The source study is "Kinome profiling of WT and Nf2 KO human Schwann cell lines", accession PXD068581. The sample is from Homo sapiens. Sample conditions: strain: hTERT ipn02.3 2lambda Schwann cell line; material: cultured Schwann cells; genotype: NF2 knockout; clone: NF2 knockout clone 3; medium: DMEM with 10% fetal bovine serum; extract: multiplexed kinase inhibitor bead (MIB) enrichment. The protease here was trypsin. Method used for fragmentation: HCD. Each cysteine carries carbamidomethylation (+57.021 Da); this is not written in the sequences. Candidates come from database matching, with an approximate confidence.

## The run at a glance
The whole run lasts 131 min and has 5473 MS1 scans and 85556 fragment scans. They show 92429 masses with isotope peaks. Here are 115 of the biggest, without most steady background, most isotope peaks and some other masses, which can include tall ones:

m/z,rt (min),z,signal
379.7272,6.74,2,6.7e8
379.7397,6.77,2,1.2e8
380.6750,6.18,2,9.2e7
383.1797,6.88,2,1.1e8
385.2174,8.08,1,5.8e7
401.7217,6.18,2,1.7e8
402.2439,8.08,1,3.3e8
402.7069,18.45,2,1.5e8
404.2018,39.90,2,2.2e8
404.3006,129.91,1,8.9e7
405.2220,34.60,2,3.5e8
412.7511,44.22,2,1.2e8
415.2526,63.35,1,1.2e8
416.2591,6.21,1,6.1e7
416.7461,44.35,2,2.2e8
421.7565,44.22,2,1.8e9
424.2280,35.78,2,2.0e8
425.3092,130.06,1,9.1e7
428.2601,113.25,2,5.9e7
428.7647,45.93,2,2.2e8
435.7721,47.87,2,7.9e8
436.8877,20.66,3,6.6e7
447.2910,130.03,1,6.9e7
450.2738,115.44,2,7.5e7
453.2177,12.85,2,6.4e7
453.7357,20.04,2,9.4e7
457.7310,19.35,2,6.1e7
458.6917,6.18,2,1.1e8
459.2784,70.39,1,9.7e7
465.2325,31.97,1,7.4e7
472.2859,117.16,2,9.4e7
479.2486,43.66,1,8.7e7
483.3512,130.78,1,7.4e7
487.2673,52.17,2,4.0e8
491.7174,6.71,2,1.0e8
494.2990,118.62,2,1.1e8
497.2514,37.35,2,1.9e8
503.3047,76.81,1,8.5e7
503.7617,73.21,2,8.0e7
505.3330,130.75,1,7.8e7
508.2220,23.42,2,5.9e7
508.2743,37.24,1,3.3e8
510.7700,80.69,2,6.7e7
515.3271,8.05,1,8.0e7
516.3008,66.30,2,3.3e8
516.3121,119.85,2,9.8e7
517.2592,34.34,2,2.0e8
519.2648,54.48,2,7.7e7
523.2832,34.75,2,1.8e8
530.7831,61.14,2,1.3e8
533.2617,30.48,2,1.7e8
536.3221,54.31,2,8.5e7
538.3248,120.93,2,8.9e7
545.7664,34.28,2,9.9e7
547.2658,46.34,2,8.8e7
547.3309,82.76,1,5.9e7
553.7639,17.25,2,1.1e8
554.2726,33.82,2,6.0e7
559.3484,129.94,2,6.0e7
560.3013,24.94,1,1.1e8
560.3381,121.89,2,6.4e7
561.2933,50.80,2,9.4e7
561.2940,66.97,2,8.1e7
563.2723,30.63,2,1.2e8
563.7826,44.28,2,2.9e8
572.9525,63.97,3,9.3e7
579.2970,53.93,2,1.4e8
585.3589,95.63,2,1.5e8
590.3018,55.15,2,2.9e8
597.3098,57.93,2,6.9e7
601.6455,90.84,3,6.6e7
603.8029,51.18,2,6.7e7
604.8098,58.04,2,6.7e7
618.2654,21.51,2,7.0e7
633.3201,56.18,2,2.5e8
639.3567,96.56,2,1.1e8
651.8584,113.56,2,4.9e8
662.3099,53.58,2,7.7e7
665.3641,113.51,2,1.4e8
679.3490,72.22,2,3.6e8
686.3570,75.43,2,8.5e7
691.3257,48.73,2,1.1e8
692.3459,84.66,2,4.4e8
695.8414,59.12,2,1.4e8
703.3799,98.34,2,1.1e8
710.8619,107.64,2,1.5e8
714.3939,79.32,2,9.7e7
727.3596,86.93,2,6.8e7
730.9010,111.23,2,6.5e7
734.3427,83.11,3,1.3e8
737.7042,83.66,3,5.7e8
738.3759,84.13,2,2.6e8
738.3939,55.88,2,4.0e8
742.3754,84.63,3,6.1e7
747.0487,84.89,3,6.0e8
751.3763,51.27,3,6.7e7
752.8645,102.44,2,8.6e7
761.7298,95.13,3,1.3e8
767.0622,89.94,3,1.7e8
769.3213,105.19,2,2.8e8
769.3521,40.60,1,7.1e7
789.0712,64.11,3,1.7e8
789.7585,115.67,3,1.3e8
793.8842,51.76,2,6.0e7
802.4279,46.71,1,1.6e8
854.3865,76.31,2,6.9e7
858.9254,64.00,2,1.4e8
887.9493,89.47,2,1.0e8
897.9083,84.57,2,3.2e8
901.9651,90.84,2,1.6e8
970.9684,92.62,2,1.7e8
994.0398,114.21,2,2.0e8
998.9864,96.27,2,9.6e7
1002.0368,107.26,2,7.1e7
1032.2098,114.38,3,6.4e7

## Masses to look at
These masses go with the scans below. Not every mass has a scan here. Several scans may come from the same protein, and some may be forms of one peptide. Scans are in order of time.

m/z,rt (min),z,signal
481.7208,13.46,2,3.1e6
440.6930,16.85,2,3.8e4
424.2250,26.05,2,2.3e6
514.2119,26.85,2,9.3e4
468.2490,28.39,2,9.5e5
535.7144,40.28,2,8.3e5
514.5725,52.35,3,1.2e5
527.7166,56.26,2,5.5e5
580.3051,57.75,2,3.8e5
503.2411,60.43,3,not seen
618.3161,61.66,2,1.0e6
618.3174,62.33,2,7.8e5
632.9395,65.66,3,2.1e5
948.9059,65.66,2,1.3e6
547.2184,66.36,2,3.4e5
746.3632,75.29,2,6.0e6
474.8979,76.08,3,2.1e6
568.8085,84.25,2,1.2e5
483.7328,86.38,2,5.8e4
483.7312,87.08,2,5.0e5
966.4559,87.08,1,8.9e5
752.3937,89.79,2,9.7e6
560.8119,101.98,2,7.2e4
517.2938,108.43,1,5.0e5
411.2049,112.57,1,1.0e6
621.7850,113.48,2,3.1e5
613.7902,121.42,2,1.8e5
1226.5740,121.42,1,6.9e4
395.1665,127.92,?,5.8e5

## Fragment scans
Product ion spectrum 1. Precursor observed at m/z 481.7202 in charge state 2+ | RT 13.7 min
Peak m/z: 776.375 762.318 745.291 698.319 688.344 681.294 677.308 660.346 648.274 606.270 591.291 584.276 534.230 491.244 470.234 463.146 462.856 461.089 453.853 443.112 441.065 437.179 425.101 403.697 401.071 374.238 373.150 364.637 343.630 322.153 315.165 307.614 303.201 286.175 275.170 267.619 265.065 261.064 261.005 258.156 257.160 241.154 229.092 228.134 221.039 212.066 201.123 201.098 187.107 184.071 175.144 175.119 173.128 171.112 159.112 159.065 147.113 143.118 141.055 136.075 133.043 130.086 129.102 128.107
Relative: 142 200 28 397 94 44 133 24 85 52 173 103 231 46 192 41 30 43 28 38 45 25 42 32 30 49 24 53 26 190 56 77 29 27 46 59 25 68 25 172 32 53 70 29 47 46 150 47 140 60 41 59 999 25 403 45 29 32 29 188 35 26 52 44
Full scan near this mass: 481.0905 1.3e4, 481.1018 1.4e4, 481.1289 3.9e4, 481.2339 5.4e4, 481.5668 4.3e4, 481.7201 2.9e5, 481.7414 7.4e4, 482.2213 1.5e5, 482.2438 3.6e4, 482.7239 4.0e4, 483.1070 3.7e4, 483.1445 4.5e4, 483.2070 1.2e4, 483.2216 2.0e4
Peptide call: SINNPDM(ox)R
ID confidence: very high
From: ATP-citrate synthase (ACLY, P53396)
Interpreted peaks: 173.128 -> a2; 698.319 -> y6-CH4SO; 534.230 -> y4; 762.318 -> y6; 470.234 -> y4-CH4SO; 322.153 -> y2; 258.156 -> y2-CH4SO; 201.123 -> b2; 584.276 -> y5-CH4SO; 648.274 -> y5; 267.619 -> y4(2+); 175.119 -> y1; 315.165 -> b3; 745.291 -> y6-NH3; 437.179 -> y3; 373.150 -> y6-NH3(2+)

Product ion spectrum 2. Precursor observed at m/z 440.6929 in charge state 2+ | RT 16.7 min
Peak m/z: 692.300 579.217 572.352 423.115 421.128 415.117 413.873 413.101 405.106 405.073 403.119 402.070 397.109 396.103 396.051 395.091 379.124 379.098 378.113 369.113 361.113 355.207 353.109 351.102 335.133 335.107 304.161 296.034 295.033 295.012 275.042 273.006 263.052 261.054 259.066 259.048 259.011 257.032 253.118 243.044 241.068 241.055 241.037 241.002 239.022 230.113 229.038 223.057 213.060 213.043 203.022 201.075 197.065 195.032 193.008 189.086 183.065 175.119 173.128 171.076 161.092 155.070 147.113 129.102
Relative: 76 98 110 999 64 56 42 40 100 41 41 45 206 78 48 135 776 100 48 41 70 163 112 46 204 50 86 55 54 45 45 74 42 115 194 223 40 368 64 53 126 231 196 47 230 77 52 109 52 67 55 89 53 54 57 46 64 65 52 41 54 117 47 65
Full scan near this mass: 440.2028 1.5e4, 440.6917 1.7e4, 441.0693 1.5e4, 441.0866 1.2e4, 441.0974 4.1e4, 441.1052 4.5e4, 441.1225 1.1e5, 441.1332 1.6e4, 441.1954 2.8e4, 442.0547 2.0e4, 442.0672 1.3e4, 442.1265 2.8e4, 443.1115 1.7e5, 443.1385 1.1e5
Peptide call: TSICDER
ID confidence: low
From: ATP-citrate synthase (ACLY, P53396), if the peptide is right
Interpreted peaks: 579.217 -> y4; 304.161 -> y2; 692.300 -> y5; 175.119 -> y1; 161.092 -> a2; 189.086 -> b2; 171.076 -> b2-H2O

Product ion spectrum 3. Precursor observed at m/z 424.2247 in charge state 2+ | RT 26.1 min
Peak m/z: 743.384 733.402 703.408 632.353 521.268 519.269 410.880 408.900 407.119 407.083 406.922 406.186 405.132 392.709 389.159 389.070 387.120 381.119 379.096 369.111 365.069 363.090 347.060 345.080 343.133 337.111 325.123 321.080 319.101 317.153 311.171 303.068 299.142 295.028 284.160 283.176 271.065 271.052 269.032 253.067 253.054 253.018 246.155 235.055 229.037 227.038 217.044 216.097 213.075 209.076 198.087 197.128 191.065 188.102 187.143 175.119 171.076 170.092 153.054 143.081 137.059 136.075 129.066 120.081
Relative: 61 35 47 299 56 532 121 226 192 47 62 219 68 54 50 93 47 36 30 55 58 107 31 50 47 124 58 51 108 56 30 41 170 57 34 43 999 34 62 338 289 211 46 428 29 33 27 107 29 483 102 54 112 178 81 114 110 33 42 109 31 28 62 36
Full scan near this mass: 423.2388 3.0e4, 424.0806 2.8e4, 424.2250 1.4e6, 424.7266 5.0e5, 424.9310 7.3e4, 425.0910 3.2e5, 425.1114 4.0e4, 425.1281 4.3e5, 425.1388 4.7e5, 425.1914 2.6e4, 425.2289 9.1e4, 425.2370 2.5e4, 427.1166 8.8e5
Peptide call: NTIICAR
ID confidence: very high
From: ATP-citrate synthase (ACLY, P53396)
Interpreted peaks: 519.269 -> y4; 632.353 -> y5; 406.186 -> y3; 188.102 -> a2; 175.119 -> y1; 216.097 -> b2; 198.087 -> b2-H2O; 389.159 -> y3-NH3; 246.155 -> y2; 733.402 -> y6; 311.171 -> b3-H2O

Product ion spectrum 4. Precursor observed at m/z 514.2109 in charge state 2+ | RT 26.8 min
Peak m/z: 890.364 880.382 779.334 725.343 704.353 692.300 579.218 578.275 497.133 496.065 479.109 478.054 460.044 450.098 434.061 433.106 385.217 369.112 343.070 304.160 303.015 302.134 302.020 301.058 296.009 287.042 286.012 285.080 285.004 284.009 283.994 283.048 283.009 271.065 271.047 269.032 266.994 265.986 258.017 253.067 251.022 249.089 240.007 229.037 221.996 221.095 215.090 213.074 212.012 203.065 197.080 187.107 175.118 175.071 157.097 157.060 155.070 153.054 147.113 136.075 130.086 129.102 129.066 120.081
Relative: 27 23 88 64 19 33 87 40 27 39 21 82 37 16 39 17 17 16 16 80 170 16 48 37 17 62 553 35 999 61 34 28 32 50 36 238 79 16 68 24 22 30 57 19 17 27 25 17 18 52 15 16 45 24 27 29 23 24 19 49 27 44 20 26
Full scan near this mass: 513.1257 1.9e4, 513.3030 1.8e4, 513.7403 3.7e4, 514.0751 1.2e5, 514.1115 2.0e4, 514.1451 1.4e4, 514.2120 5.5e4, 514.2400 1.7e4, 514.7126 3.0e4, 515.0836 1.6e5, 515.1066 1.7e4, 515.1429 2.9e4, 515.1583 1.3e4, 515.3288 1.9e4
Peptide call: M(ox)TSICDER
ID confidence: high
From: ATP-citrate synthase (ACLY, P53396)
Interpreted peaks: 779.334 -> y6; 579.218 -> y4; 304.160 -> y2; 175.118 -> y1; 692.300 -> y5; 249.089 -> b2; 221.095 -> a2; 880.382 -> y7

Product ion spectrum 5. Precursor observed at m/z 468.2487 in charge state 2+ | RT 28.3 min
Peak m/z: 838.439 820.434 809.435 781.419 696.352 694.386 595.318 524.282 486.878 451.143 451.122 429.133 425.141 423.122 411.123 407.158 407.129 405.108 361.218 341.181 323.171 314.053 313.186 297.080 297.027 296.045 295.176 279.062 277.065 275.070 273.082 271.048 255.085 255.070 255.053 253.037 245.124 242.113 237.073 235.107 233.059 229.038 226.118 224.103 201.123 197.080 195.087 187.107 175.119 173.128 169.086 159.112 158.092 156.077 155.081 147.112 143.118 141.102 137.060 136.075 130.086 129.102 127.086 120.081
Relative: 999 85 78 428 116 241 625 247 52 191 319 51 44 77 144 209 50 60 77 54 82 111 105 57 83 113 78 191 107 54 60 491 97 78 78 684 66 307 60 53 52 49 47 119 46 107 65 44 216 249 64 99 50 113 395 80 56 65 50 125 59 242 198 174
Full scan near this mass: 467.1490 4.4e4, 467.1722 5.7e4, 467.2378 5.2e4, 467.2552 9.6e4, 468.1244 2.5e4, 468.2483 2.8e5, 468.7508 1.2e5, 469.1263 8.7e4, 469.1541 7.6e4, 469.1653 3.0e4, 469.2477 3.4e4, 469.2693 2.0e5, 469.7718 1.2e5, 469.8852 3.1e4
Peptide call: PGSVAYVSR
ID confidence: very high
From: ATP-citrate synthase (ACLY, P53396)
Interpreted peaks: 838.439 -> y8; 595.318 -> y5; 781.419 -> y7; 155.081 -> b2; 242.113 -> b3; 524.282 -> y4; 694.386 -> y6; 175.119 -> y1; 127.086 -> a2; 136.075 -> imm Y; 224.103 -> b3-H2O; 313.186 -> a4; 159.112 -> internal-SV-CO; 820.434 -> y8-H2O; 323.171 -> b4-H2O; 361.218 -> y3; 245.124 -> y2-NH3; 341.181 -> b4; 235.107 -> internal-AY; 158.092 -> y1-NH3; 187.107 -> internal-SV

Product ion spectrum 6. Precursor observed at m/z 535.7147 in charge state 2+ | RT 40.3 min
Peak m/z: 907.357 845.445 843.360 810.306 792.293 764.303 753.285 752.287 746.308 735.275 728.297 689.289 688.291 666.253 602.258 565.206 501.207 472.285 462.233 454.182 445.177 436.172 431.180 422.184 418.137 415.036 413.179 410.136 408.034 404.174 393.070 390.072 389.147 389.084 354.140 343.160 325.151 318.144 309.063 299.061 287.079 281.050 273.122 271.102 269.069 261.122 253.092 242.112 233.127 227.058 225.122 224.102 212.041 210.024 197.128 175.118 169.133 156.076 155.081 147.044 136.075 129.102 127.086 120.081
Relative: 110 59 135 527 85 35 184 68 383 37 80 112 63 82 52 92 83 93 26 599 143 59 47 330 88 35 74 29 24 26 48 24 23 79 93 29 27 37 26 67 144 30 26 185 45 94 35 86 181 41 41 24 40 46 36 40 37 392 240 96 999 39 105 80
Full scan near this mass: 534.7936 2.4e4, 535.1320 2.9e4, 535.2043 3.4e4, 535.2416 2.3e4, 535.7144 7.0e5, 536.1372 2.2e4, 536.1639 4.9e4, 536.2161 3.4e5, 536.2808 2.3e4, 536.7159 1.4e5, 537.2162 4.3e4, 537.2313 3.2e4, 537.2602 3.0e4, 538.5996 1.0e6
Peptide call: YPGSTFM(ox)DH
ID confidence: very high
From: ATP-citrate synthase (ACLY, P53396)
Interpreted peaks: 136.075 -> imm Y; 454.182 -> y8(2+); 810.306 -> y7; 156.076 -> y1; 746.308 -> y7-CH4SO; 422.184 -> y8-CH4SO(2+); 155.081 -> internal-PG; 271.102 -> y2; 753.285 -> y6; 233.127 -> a2; 445.177 -> y8-H2O(2+); 843.360 -> y8-CH4SO; 689.289 -> y6-CH4SO; 907.357 -> y8; 127.086 -> internal-PG-CO; 261.122 -> b2; 354.140 -> y3-CH4SO; 565.206 -> y4; 418.137 -> y3; 242.112 -> internal-PGS; 792.293 -> y7-H2O; 501.207 -> y4-CH4SO; 666.253 -> y5; 120.081 -> imm F; 602.258 -> y5-CH4SO; 318.144 -> b3; 735.275 -> y6-H2O; 253.092 -> y2-H2O; 343.160 -> internal-PGST; 410.136 -> internal-FM(ox)D; 224.102 -> internal-PGS-H2O

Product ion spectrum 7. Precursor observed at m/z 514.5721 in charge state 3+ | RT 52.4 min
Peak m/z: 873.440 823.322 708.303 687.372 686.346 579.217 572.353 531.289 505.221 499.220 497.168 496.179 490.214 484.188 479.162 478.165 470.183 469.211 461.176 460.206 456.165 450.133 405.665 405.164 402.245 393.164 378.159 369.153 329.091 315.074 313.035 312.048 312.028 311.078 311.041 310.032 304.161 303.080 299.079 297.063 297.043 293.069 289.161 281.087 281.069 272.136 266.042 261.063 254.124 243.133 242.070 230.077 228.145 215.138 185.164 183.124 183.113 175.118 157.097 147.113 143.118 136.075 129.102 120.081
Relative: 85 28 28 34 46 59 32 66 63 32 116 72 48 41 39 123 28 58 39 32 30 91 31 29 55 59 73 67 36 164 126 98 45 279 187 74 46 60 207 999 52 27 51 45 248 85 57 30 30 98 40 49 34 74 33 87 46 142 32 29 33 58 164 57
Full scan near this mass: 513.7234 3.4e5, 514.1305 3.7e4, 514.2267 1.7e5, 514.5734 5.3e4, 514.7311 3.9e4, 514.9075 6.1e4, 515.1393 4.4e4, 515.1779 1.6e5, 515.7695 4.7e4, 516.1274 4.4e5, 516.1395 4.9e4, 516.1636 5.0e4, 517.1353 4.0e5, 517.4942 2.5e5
Against scan 4, the neutral mass is about 514.29 Da heavier. Shared peaks include that scan's y1, y2 and y4.
Peptide call: KPASFMTSICDER
ID confidence: high
From: ATP-citrate synthase (ACLY, P53396)
Interpreted peaks: 175.118 -> y1; 531.289 -> b5; 579.217 -> y4; 120.081 -> imm F; 304.161 -> y2

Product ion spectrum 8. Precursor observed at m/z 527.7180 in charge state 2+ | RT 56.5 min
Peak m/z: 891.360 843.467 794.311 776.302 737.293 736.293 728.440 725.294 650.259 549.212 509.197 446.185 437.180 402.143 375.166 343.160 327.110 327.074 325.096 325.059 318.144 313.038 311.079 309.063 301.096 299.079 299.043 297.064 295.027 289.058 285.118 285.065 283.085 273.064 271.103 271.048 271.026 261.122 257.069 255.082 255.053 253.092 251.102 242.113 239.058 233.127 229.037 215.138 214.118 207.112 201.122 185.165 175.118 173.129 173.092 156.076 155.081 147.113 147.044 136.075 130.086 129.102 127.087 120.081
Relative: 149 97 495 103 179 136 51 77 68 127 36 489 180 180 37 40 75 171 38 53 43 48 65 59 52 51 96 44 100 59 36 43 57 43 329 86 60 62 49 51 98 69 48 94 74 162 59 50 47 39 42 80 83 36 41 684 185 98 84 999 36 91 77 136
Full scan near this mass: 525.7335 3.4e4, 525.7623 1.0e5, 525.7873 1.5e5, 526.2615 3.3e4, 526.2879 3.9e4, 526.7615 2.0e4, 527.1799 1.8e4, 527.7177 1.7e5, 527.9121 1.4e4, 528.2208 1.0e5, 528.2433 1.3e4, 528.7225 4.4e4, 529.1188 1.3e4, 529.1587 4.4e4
Relative to scan 6, this peptide measures about 15.99 Da lighter. The peaks in common include that scan's b2, b3, y1 and y2. Shifted by that mass: scan 6's y3 to 402.143, y4 to 549.212, y5 to 650.259, y6 to 737.293, y7 to 794.311.
Peptide call: YPGSTFMDH
ID confidence: very high
From: ATP-citrate synthase (ACLY, P53396)
Interpreted peaks: 136.075 -> imm Y; 156.076 -> y1; 794.311 -> y7; 446.185 -> y8(2+); 271.103 -> y2; 155.081 -> internal-PG; 437.180 -> y8-H2O(2+); 402.143 -> y3; 737.293 -> y6; 233.127 -> a2; 891.360 -> y8; 120.081 -> imm F; 549.212 -> y4; 776.302 -> y7-H2O; 242.113 -> internal-PGS; 127.087 -> internal-PG-CO; 253.092 -> y2-H2O; 650.259 -> y5; 261.122 -> b2; 318.144 -> b3; 343.160 -> internal-PGST

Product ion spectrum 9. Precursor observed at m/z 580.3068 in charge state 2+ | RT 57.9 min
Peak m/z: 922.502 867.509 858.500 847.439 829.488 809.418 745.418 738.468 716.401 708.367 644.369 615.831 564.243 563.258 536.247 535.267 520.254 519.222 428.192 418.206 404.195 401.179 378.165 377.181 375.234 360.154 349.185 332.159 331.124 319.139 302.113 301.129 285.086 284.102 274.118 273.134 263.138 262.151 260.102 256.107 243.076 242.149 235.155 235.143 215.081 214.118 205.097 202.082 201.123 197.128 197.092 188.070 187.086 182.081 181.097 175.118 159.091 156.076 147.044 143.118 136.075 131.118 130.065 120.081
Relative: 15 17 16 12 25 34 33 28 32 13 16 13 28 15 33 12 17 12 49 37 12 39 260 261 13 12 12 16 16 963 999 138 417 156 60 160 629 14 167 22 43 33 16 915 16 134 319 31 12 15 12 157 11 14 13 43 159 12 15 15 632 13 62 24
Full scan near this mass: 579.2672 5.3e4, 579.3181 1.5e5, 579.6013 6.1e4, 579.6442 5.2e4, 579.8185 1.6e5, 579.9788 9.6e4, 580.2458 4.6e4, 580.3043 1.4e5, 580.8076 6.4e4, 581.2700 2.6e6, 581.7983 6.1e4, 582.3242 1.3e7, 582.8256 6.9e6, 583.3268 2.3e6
Peptide call: SNELNNIISR
ID confidence: low
From: ATP-citrate synthase (ACLY, P53396), if the peptide is right
Interpreted peaks: 175.118 -> y1; 716.401 -> y6; 202.082 -> b2; 829.488 -> y7; 331.124 -> b3; 262.151 -> y2; 375.234 -> y3

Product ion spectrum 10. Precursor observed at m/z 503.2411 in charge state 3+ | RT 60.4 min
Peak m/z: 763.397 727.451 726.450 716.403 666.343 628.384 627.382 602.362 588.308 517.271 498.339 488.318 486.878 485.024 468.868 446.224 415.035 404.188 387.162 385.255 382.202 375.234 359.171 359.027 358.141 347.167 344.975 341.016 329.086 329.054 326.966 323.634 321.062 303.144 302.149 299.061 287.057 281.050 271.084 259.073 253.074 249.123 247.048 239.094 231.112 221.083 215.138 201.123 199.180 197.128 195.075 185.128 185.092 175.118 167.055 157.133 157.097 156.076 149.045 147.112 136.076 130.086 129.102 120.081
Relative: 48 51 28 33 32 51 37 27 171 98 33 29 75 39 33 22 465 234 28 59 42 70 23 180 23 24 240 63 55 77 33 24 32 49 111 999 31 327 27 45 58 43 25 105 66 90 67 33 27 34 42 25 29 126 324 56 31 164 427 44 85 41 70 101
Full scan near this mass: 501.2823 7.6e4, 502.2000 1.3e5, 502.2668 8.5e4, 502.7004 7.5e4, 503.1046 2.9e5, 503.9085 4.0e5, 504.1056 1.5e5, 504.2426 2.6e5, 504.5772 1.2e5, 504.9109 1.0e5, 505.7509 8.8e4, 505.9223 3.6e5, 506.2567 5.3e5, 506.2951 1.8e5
Peptide call: SGGM(ox)SNELNNIISR
ID confidence: high
From: ATP-citrate synthase (ACLY, P53396)
Interpreted peaks: 175.118 -> y1; 375.234 -> y3; 716.403 -> y6; 488.318 -> y4; 602.362 -> y5
Another precursor seems to contribute: TTDGVYEGVAIGGDR, charge 3, m/z 503.91; its peaks: 347.167 -> y3; 404.188 -> y4; 517.271 -> y5; 588.308 -> y6

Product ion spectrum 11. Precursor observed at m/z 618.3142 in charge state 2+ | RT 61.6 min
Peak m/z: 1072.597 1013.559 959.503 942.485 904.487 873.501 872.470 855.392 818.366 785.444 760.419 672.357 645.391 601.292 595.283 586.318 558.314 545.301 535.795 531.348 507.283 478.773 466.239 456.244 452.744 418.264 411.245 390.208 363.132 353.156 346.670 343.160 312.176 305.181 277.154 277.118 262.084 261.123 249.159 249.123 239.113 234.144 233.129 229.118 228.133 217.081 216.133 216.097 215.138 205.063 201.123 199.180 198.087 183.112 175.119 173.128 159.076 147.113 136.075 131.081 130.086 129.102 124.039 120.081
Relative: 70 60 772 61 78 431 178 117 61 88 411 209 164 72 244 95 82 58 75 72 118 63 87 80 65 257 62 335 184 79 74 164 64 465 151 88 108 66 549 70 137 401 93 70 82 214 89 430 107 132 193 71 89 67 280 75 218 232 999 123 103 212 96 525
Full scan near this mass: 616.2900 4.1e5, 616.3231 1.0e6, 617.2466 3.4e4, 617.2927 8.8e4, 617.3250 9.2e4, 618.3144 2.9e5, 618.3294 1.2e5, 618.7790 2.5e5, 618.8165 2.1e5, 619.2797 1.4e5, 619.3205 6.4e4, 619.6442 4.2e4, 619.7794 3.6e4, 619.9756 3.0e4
Peptide call: TGGM(ox)LDNILASK
ID confidence: very high
From: ATP-citrate synthase (ACLY, P53396)
Interpreted peaks: 305.181 -> y3; 873.501 -> y8; 216.097 -> b3; 760.419 -> y7; 234.144 -> y2; 418.264 -> y4; 147.113 -> y1; 159.076 -> b2; 129.102 -> y1-H2O; 363.132 -> b4; 645.391 -> y6; 343.160 -> internal-LDN; 131.081 -> a2; 262.084 -> internal-GGM(ox); 130.086 -> y1-NH3; 586.318 -> p-CH4SO(2+); 216.133 -> y2-H2O; 198.087 -> b3-H2O; 456.244 -> internal-LDNI; 531.348 -> y5; 818.366 -> b8; 1013.559 -> y10-CH4SO

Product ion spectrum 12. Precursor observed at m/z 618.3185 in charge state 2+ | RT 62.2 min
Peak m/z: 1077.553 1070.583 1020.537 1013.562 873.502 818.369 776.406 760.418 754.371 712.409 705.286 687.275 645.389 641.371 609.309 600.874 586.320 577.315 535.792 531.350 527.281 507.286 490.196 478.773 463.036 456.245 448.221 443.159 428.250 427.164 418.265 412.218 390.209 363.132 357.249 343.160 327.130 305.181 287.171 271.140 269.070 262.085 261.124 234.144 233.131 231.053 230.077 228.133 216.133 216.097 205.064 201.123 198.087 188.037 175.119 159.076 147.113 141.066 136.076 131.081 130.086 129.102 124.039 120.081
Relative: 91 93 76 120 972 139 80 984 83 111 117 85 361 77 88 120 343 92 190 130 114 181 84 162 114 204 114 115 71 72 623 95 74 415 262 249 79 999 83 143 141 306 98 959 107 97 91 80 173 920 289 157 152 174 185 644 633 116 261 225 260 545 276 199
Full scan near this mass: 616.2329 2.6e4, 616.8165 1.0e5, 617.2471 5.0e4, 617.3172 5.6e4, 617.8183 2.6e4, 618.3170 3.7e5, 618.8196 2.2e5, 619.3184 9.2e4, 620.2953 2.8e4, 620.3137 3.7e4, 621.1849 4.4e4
Same precursor as scan 11. Shared peaks include that scan's y1, y2, y3, y4, y5, y6, y7 and y8.
Peptide call: TGGM(ox)LDNILASK
ID confidence: very high
From: ATP-citrate synthase (ACLY, P53396)
Interpreted peaks: 305.181 -> y3; 760.418 -> y7; 873.502 -> y8; 234.144 -> y2; 216.097 -> b3; 159.076 -> b2; 147.113 -> y1; 418.265 -> y4; 129.102 -> y1-H2O; 363.132 -> b4; 645.389 -> y6; 586.320 -> p-CH4SO(2+); 262.085 -> internal-GGM(ox); 205.064 -> internal-GM(ox); 130.086 -> y1-NH3; 343.160 -> internal-LDN; 131.081 -> a2; 456.245 -> internal-LDNI; 216.133 -> y2-H2O; 198.087 -> b3-H2O; 818.369 -> b8; 531.350 -> y5; 1013.562 -> y10-CH4SO; 705.286 -> b7; 141.066 -> b2-H2O; 233.131 -> internal-M(ox)L-CO; 261.124 -> internal-M(ox)L; 412.218 -> b5-CH4SO; 1070.583 -> y11-CH4SO; 1077.553 -> y10; 230.077 -> internal-DN; 609.309 -> p-H2O(2+); 687.275 -> b7-H2O; 490.196 -> internal-M(ox)LDN; 287.171 -> y3-H2O; 754.371 -> b8-CH4SO; 228.133 -> internal-NI; 1020.537 -> y9; 428.250 -> y8-H2O(2+)

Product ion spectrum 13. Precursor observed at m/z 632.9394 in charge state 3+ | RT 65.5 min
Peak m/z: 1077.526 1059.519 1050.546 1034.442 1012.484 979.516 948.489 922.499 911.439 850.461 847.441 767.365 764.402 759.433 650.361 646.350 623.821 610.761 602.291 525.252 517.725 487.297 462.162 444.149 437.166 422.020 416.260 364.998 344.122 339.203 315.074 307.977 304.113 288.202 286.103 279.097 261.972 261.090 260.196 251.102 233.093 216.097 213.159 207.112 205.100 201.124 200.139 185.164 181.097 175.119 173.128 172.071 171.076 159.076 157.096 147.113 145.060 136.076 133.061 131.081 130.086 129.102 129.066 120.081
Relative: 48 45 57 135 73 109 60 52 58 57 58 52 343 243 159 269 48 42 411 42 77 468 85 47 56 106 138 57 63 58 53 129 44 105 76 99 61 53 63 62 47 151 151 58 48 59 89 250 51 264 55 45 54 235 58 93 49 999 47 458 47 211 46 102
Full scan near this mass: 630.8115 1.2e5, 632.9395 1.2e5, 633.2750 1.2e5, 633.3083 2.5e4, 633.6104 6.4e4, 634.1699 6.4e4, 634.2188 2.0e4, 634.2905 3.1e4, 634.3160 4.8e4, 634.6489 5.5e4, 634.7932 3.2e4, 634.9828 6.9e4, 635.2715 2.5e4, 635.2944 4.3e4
Peptide call: SAYDSTMETM(ox)NYAQIR
ID confidence: very high
From: ATP-citrate synthase (ACLY, P53396)
Interpreted peaks: 136.076 -> imm Y; 487.297 -> y4; 131.081 -> a2; 764.402 -> y6; 175.119 -> y1; 159.076 -> b2; 650.361 -> y5; 416.260 -> y3; 288.202 -> y2; 279.097 -> internal-YD; 286.103 -> internal-DST-H2O; 1012.484 -> y8; 251.102 -> internal-YD-CO; 948.489 -> y8-CH4SO; 911.439 -> y7; 847.441 -> y7-CH4SO; 437.166 -> b4; 261.090 -> internal-ME; 205.100 -> internal-TM-CO; 1077.526 -> y9-CH4SO; 233.093 -> internal-TM; 304.113 -> internal-DST

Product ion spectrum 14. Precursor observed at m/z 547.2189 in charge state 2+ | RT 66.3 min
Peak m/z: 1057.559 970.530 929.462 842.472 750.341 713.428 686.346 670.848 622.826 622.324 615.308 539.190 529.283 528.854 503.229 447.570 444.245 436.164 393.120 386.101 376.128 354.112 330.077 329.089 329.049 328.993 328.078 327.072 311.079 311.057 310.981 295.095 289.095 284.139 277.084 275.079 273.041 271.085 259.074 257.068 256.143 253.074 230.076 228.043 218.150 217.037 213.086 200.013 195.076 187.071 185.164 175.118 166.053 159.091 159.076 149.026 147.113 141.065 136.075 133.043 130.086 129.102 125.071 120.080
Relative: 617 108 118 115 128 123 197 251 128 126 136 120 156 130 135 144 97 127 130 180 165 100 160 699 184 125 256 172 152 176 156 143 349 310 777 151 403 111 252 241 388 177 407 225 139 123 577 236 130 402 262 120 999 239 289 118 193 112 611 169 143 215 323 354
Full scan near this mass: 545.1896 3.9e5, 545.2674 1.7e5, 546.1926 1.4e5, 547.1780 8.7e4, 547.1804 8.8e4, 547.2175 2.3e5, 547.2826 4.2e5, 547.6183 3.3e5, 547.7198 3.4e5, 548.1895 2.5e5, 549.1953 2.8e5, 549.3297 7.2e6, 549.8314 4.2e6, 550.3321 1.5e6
Peptide call: YSCQFIEM(ox)
ID confidence: low
From: ATP-citrate synthase (ACLY, P53396), if the peptide is right
Interpreted peaks: 166.053 -> y1; 277.084 -> y2-H2O; 136.075 -> imm Y; 120.080 -> imm F; 133.043 -> imm C(cam); 376.128 -> internal-SCQ; 295.095 -> y2; 393.120 -> b3-H2O; 436.164 -> internal-CQF; 539.190 -> b4

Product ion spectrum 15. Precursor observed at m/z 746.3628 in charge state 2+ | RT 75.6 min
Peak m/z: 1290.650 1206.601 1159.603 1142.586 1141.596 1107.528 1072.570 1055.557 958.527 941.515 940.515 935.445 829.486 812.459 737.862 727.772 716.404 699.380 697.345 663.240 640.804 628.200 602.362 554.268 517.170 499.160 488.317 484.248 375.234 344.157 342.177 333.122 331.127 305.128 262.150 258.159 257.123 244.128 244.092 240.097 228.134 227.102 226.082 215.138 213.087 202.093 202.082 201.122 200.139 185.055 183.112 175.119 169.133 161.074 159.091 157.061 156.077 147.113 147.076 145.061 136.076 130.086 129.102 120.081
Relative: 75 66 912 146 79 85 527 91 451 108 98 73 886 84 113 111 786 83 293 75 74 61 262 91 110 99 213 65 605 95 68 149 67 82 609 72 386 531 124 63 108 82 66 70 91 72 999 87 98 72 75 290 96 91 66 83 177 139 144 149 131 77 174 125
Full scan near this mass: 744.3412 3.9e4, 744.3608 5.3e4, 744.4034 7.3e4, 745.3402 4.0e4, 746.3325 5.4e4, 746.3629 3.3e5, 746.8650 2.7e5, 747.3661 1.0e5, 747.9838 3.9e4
Relative to scan 10, the neutral mass is about 15.99 Da lighter. Recurring here: that scan's y1, y3, y4, y5 and y6.
Peptide call: SGGMSNELNNIISR
ID confidence: very high
From: ATP-citrate synthase (ACLY, P53396)
Interpreted peaks: 202.082 -> b3; 1159.603 -> y10; 829.486 -> y7; 716.404 -> y6; 262.150 -> y2; 375.234 -> y3; 1072.570 -> y9; 958.527 -> y8; 175.119 -> y1; 602.362 -> y5; 488.317 -> y4; 333.122 -> b4; 145.061 -> b2; 1142.586 -> y10-NH3; 244.092 -> internal-NE; 517.170 -> b6-NH3; 941.515 -> y8-H2O iso1; 228.134 -> internal-LN; 200.139 -> internal-LN-CO; 940.515 -> y8-H2O; 201.122 -> internal-IS; 812.459 -> y7-NH3; 699.380 -> y6-NH3; 305.128 -> a4; 1141.596 -> y10-H2O; 183.112 -> internal-IS-H2O; 663.240 -> b7; 1290.650 -> y11; 342.177 -> internal-LNN; 226.082 -> internal-NE-H2O

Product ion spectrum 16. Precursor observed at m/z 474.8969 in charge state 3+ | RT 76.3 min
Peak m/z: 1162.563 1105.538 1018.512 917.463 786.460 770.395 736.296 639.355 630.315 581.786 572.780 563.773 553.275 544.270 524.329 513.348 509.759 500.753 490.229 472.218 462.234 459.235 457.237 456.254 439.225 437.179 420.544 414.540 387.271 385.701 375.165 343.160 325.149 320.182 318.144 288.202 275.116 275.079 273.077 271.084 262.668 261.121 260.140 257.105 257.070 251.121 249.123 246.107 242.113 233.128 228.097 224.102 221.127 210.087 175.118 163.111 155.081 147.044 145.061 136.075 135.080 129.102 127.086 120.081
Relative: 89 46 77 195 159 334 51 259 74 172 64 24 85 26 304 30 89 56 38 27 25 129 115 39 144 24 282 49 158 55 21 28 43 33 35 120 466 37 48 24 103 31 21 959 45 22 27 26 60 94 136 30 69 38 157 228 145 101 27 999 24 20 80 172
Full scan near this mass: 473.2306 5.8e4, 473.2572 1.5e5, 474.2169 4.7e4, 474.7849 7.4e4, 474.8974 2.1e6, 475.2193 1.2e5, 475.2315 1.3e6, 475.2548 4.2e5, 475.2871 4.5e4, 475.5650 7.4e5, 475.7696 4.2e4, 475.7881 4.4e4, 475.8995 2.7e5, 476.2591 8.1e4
Compared with scan 8, this peptide measures about 368.25 Da heavier. Recurring here: scan 8's b2 and b3. Shifted by that mass: that scan's y1 to 524.329 (y4 here), y2 to 639.355 (y5 here), y3 to 770.395 (y6 here), y4 to 917.463 (y7 here), y5 to 1018.512 (y8 here).
Peptide call: YPGSTFMDHVLR
ID confidence: very high
From: ATP-citrate synthase (ACLY, P53396)
Interpreted peaks: 136.075 -> imm Y; 770.395 -> y6; 524.329 -> y4; 420.544 -> y11(3+); 639.355 -> y5; 917.463 -> y7; 581.786 -> y10(2+); 120.081 -> imm F; 387.271 -> y3; 175.118 -> y1; 155.081 -> internal-PG; 228.097 -> internal-GST-H2O; 459.235 -> y7(2+); 288.202 -> y2; 262.668 -> y4(2+); 233.128 -> a2; 1162.563 -> y10; 509.759 -> y8(2+); 553.275 -> y9(2+); 127.086 -> internal-PG-CO; 1018.512 -> y8; 630.315 -> y11(2+); 221.127 -> internal-TF-CO; 572.780 -> y10-H2O(2+); 242.113 -> internal-PGS; 500.753 -> y8-H2O(2+); 385.701 -> y6(2+); 1105.538 -> y9; 490.229 -> internal-PGSTF; 318.144 -> b3; 320.182 -> y5(2+); 261.121 -> b2; 224.102 -> internal-PGS-H2O; 343.160 -> internal-PGST; 249.123 -> internal-TF; 145.061 -> internal-GS; 246.107 -> internal-GST; 544.270 -> y9-H2O(2+)

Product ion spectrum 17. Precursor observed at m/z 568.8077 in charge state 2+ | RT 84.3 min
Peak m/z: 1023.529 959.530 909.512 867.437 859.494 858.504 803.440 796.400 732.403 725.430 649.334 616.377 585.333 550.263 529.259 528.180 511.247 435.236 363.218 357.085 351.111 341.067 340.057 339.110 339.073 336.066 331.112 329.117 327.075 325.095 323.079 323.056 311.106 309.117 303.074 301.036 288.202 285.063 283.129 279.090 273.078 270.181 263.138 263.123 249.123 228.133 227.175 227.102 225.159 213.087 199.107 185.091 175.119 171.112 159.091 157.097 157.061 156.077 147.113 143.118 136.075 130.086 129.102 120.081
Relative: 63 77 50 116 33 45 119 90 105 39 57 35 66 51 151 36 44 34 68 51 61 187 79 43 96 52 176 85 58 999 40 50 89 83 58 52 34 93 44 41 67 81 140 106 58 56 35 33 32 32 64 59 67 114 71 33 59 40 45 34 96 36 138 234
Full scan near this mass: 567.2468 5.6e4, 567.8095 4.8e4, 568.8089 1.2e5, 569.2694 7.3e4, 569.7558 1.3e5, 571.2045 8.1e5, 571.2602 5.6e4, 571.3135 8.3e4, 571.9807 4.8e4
Peptide call: IGVAFVDM(ox)LR
ID confidence: very high
From: ATP-citrate synthase (ACLY, P53396)
Interpreted peaks: 120.081 -> imm F; 803.440 -> y7-CH4SO; 867.437 -> y7; 171.112 -> b2; 732.403 -> y6-CH4SO; 796.400 -> y6; 270.181 -> b3; 959.530 -> y9-CH4SO; 175.119 -> y1; 585.333 -> y5-CH4SO; 1023.529 -> y9; 649.334 -> y5; 550.263 -> y4; 143.118 -> a2; 288.202 -> y2; 435.236 -> y3

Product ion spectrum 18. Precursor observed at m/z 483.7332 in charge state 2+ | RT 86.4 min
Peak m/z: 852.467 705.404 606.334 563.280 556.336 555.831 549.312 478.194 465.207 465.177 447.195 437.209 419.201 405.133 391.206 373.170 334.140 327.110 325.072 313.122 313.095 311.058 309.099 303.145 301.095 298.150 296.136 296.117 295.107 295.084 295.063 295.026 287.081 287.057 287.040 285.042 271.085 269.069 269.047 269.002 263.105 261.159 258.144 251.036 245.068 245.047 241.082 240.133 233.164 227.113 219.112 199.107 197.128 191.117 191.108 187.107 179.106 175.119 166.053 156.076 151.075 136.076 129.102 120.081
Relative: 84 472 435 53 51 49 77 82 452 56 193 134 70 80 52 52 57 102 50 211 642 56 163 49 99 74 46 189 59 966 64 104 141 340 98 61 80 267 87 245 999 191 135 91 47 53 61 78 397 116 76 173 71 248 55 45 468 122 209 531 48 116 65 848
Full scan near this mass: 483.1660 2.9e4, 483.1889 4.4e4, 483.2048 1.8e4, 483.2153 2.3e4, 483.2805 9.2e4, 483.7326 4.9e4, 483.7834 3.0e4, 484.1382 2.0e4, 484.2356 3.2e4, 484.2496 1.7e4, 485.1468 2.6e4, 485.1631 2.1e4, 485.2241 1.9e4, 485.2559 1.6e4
Peptide call: AFDSGIIPM(ox)
ID confidence: moderate
From: ATP-citrate synthase (ACLY, P53396), if the peptide is right
Interpreted peaks: 263.105 -> y2; 120.081 -> imm F; 191.117 -> a2; 166.053 -> y1; 199.107 -> y2-CH4SO; 258.144 -> internal-SGI; 478.194 -> b5; 240.133 -> internal-SGI-H2O; 219.112 -> b2; 334.140 -> b3; 373.170 -> internal-DSGI

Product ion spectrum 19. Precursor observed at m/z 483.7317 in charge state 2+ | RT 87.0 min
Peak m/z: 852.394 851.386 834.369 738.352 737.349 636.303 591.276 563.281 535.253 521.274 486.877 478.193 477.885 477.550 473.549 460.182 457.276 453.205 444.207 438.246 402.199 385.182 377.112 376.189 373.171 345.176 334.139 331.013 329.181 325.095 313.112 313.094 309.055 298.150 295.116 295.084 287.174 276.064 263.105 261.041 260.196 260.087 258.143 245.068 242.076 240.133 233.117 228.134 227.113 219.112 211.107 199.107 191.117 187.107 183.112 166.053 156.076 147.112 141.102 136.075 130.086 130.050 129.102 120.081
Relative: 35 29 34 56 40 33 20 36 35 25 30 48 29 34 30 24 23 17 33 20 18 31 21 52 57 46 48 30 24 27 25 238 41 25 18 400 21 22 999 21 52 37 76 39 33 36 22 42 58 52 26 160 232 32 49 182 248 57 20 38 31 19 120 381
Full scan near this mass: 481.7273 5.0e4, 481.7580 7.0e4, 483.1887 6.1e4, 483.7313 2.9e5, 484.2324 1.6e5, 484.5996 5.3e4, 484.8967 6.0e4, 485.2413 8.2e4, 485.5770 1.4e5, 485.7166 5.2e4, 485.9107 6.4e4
Peptide call: AFDSGIIPM(ox)
ID confidence: very high
From: ATP-citrate synthase (ACLY, P53396)
Interpreted peaks: 263.105 -> y2; 120.081 -> imm F; 191.117 -> a2; 166.053 -> y1; 199.107 -> y2-CH4SO; 258.143 -> internal-SGI; 373.171 -> internal-DSGI; 219.112 -> b2; 376.189 -> y3; 334.139 -> b3; 478.193 -> b5; 260.087 -> internal-DSG; 240.133 -> internal-SGI-H2O; 563.281 -> a6; 242.076 -> internal-DSG-H2O; 460.182 -> b5-H2O; 591.276 -> b6

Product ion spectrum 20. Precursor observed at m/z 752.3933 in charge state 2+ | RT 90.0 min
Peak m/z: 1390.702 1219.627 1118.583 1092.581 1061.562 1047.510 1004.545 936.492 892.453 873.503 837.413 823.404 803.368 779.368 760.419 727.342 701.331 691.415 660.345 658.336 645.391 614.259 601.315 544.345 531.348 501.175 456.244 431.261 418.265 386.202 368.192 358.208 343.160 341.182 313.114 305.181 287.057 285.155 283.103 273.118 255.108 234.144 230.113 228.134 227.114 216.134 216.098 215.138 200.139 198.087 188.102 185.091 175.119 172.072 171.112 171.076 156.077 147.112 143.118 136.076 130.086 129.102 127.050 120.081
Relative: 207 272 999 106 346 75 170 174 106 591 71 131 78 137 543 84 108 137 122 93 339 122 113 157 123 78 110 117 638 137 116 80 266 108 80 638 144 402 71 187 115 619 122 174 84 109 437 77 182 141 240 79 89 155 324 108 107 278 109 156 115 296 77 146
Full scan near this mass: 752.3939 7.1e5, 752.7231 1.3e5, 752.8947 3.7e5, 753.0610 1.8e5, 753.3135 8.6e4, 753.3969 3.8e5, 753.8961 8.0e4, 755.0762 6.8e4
Compared with scan 12, the neutral mass is about 268.15 Da heavier. Shared peaks include that scan's y1, y2, y3, y4, y5, y6, y7 and y8.
Peptide call: IGNTGGMLDNILASK
ID confidence: very high
From: ATP-citrate synthase (ACLY, P53396)
Interpreted peaks: 1118.583 -> y11; 305.181 -> y3; 418.265 -> y4; 234.144 -> y2; 873.503 -> y8; 760.419 -> y7; 216.098 -> internal-NT; 285.155 -> b3; 1061.562 -> y10; 645.391 -> y6; 171.112 -> b2; 129.102 -> y1-H2O; 147.112 -> y1; 1219.627 -> y12; 343.160 -> internal-LDN; 188.102 -> internal-NT-CO; 1390.702 -> y14; 273.118 -> internal-GNT; 200.139 -> internal-NI-CO; 228.134 -> internal-NI; 1004.545 -> y9; 172.072 -> internal-GN; 198.087 -> internal-NT-H2O; 386.202 -> b4; 531.348 -> y5; 614.259 -> b7-NH3; 368.192 -> b4-H2O; 130.086 -> y1-NH3; 255.108 -> internal-GNT-H2O; 601.315 -> y12-H2O(2+); 456.244 -> internal-LDNI; 143.118 -> a2; 216.134 -> y2-H2O; 658.336 -> y13-H2O(2+); 727.342 -> b8-NH3; 358.208 -> a4

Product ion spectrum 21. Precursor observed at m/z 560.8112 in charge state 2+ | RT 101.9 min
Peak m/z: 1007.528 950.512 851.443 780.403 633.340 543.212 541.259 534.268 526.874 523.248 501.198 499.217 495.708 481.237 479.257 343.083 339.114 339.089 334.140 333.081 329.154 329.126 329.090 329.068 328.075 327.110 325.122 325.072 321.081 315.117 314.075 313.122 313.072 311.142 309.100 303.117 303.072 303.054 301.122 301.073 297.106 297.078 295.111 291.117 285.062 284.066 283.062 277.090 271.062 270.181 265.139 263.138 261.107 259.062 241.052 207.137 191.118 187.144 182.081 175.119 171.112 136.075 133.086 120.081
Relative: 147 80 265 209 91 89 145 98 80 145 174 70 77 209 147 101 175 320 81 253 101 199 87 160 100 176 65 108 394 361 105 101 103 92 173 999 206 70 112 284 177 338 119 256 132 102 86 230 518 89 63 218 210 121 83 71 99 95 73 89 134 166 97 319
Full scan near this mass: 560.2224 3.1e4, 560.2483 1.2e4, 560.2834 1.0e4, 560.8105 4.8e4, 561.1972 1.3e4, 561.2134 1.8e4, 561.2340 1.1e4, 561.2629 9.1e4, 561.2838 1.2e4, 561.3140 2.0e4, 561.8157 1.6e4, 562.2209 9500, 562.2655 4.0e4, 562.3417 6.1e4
Relative to scan 17, this peptide measures about 15.99 Da lighter. Shared peaks include scan 17's b2, b3 and y1. Shifted by that mass: scan 17's y4 to 534.268, y5 to 633.340, y6 to 780.403, y7 to 851.443, y9 to 1007.528.
Peptide call: IGVAFVDMLR
ID confidence: high
From: ATP-citrate synthase (ACLY, P53396)
Interpreted peaks: 120.081 -> imm F; 851.443 -> y7; 780.403 -> y6; 1007.528 -> y9; 171.112 -> b2; 534.268 -> y4; 633.340 -> y5; 175.119 -> y1; 270.181 -> b3; 950.512 -> y8

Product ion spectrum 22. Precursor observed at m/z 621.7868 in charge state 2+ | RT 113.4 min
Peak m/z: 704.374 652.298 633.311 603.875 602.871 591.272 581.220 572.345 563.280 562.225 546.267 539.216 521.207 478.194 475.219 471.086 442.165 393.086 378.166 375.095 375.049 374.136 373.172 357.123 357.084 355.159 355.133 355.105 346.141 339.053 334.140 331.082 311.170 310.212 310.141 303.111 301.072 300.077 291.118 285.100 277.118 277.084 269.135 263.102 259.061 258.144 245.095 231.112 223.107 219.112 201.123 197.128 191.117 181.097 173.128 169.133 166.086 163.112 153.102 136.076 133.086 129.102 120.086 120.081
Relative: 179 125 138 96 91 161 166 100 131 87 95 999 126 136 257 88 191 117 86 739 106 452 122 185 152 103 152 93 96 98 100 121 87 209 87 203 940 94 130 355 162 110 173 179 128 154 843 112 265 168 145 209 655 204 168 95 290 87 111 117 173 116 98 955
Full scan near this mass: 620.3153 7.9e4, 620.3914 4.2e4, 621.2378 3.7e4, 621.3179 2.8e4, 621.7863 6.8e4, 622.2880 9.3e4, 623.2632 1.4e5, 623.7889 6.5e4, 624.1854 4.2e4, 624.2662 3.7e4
Against scan 19, this peptide measures about 276.11 Da heavier. Recurring here: that scan's b2, b3, b5 and b6. Shifted by that mass: that scan's y1 to 442.165 (y3 here), y2 to 539.216 (y4 here), y3 to 652.298 (y5 here).
Peptide call: AFDSGIIPM(ox)EF
ID confidence: very high
From: ATP-citrate synthase (ACLY, P53396)
Interpreted peaks: 539.216 -> y4; 120.081 -> imm F; 191.117 -> a2; 374.136 -> internal-PM(ox)E; 166.086 -> y1; 475.219 -> y4-CH4SO; 442.165 -> y3; 219.112 -> b2; 277.118 -> y2-H2O; 591.272 -> b6; 258.144 -> internal-SGI; 478.194 -> b5; 563.280 -> a6; 521.207 -> y4-H2O; 652.298 -> y5; 373.172 -> internal-DSGI; 334.140 -> b3; 378.166 -> y3-CH4SO

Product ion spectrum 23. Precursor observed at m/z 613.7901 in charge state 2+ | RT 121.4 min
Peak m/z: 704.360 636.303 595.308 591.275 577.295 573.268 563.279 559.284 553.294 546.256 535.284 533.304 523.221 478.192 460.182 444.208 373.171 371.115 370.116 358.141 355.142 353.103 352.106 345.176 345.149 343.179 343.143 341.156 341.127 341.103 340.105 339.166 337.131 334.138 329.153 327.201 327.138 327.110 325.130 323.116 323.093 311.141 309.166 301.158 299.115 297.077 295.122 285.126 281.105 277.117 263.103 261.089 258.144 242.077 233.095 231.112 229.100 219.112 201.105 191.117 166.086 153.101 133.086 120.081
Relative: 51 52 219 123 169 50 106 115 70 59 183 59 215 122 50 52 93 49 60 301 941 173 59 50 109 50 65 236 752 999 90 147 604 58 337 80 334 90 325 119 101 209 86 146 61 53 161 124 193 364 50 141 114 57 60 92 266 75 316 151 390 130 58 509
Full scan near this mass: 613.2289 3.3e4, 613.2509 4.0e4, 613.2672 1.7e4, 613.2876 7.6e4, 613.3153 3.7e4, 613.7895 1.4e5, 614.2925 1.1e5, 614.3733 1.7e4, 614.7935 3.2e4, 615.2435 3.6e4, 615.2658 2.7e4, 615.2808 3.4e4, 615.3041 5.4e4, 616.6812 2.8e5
Relative to scan 22, the neutral mass is about 15.99 Da lighter. Recurring here: scan 22's b2, b3, b5, b6 and y1. Shifted by that mass: scan 22's y4 to 523.221, y5 to 636.303.
Peptide call: AFDSGIIPMEF
ID confidence: very high
From: ATP-citrate synthase (ACLY, P53396)
Interpreted peaks: 120.081 -> imm F; 166.086 -> y1; 277.117 -> y2-H2O; 358.141 -> internal-PME; 523.221 -> y4; 191.117 -> a2; 591.275 -> b6; 478.192 -> b5; 258.144 -> internal-SGI; 563.279 -> a6; 373.171 -> internal-DSGI; 219.112 -> b2; 334.138 -> b3; 636.303 -> y5; 704.360 -> b7; 460.182 -> b5-H2O; 573.268 -> b6-H2O

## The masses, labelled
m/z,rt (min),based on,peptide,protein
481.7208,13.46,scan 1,SINNPDM(ox)R,ACLY
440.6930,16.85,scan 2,TSICDER (uncertain),"ACLY, if the peptide is right"
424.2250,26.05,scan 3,NTIICAR,ACLY
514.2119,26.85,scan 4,M(ox)TSICDER,ACLY
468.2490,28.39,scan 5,PGSVAYVSR,ACLY
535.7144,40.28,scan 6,YPGSTFM(ox)DH,ACLY
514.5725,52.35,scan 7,KPASFMTSICDER,ACLY
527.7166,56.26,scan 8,YPGSTFMDH,ACLY
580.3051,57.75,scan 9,SNELNNIISR (only a guess),"ACLY, if the peptide is right"
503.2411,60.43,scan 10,SGGM(ox)SNELNNIISR,ACLY
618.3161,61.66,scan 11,TGGM(ox)LDNILASK,ACLY
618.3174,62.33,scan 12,TGGM(ox)LDNILASK,ACLY
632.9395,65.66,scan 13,SAYDSTMETM(ox)NYAQIR,ACLY
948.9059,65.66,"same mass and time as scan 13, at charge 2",SAYDSTMETM(ox)NYAQIR,ACLY
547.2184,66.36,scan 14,YSCQFIEM(ox) (uncertain),"ACLY, if the peptide is right"
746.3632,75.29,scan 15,SGGMSNELNNIISR,ACLY
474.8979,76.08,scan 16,YPGSTFMDHVLR,ACLY
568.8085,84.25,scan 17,IGVAFVDM(ox)LR,ACLY
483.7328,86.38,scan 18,AFDSGIIPM(ox) (uncertain),"ACLY, if the peptide is right"
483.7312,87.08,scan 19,AFDSGIIPM(ox),ACLY
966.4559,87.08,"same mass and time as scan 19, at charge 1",AFDSGIIPM(ox),ACLY
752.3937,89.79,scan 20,IGNTGGMLDNILASK,ACLY
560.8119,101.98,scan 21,IGVAFVDMLR,ACLY
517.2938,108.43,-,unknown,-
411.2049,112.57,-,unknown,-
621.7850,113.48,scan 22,AFDSGIIPM(ox)EF,ACLY
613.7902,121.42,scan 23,AFDSGIIPMEF,ACLY
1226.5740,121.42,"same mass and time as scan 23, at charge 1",AFDSGIIPMEF,ACLY
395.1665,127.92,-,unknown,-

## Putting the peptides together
- Scans 1, 3, 4, 5, 6, 7, 8, 10, 11, 12, 13, 15, 16, 17, 19, 20, 21, 22 and 23: 14 peptides of ATP-citrate synthase (ACLY, P53396). These scans cover residues 577-592, 636-650, 654-676, 692-703, 836-848, 909-915, 949-959, 979-986 and 1029-1038 of its 1101 residues. Scans 2, 9, 14 and 18 may belong here too.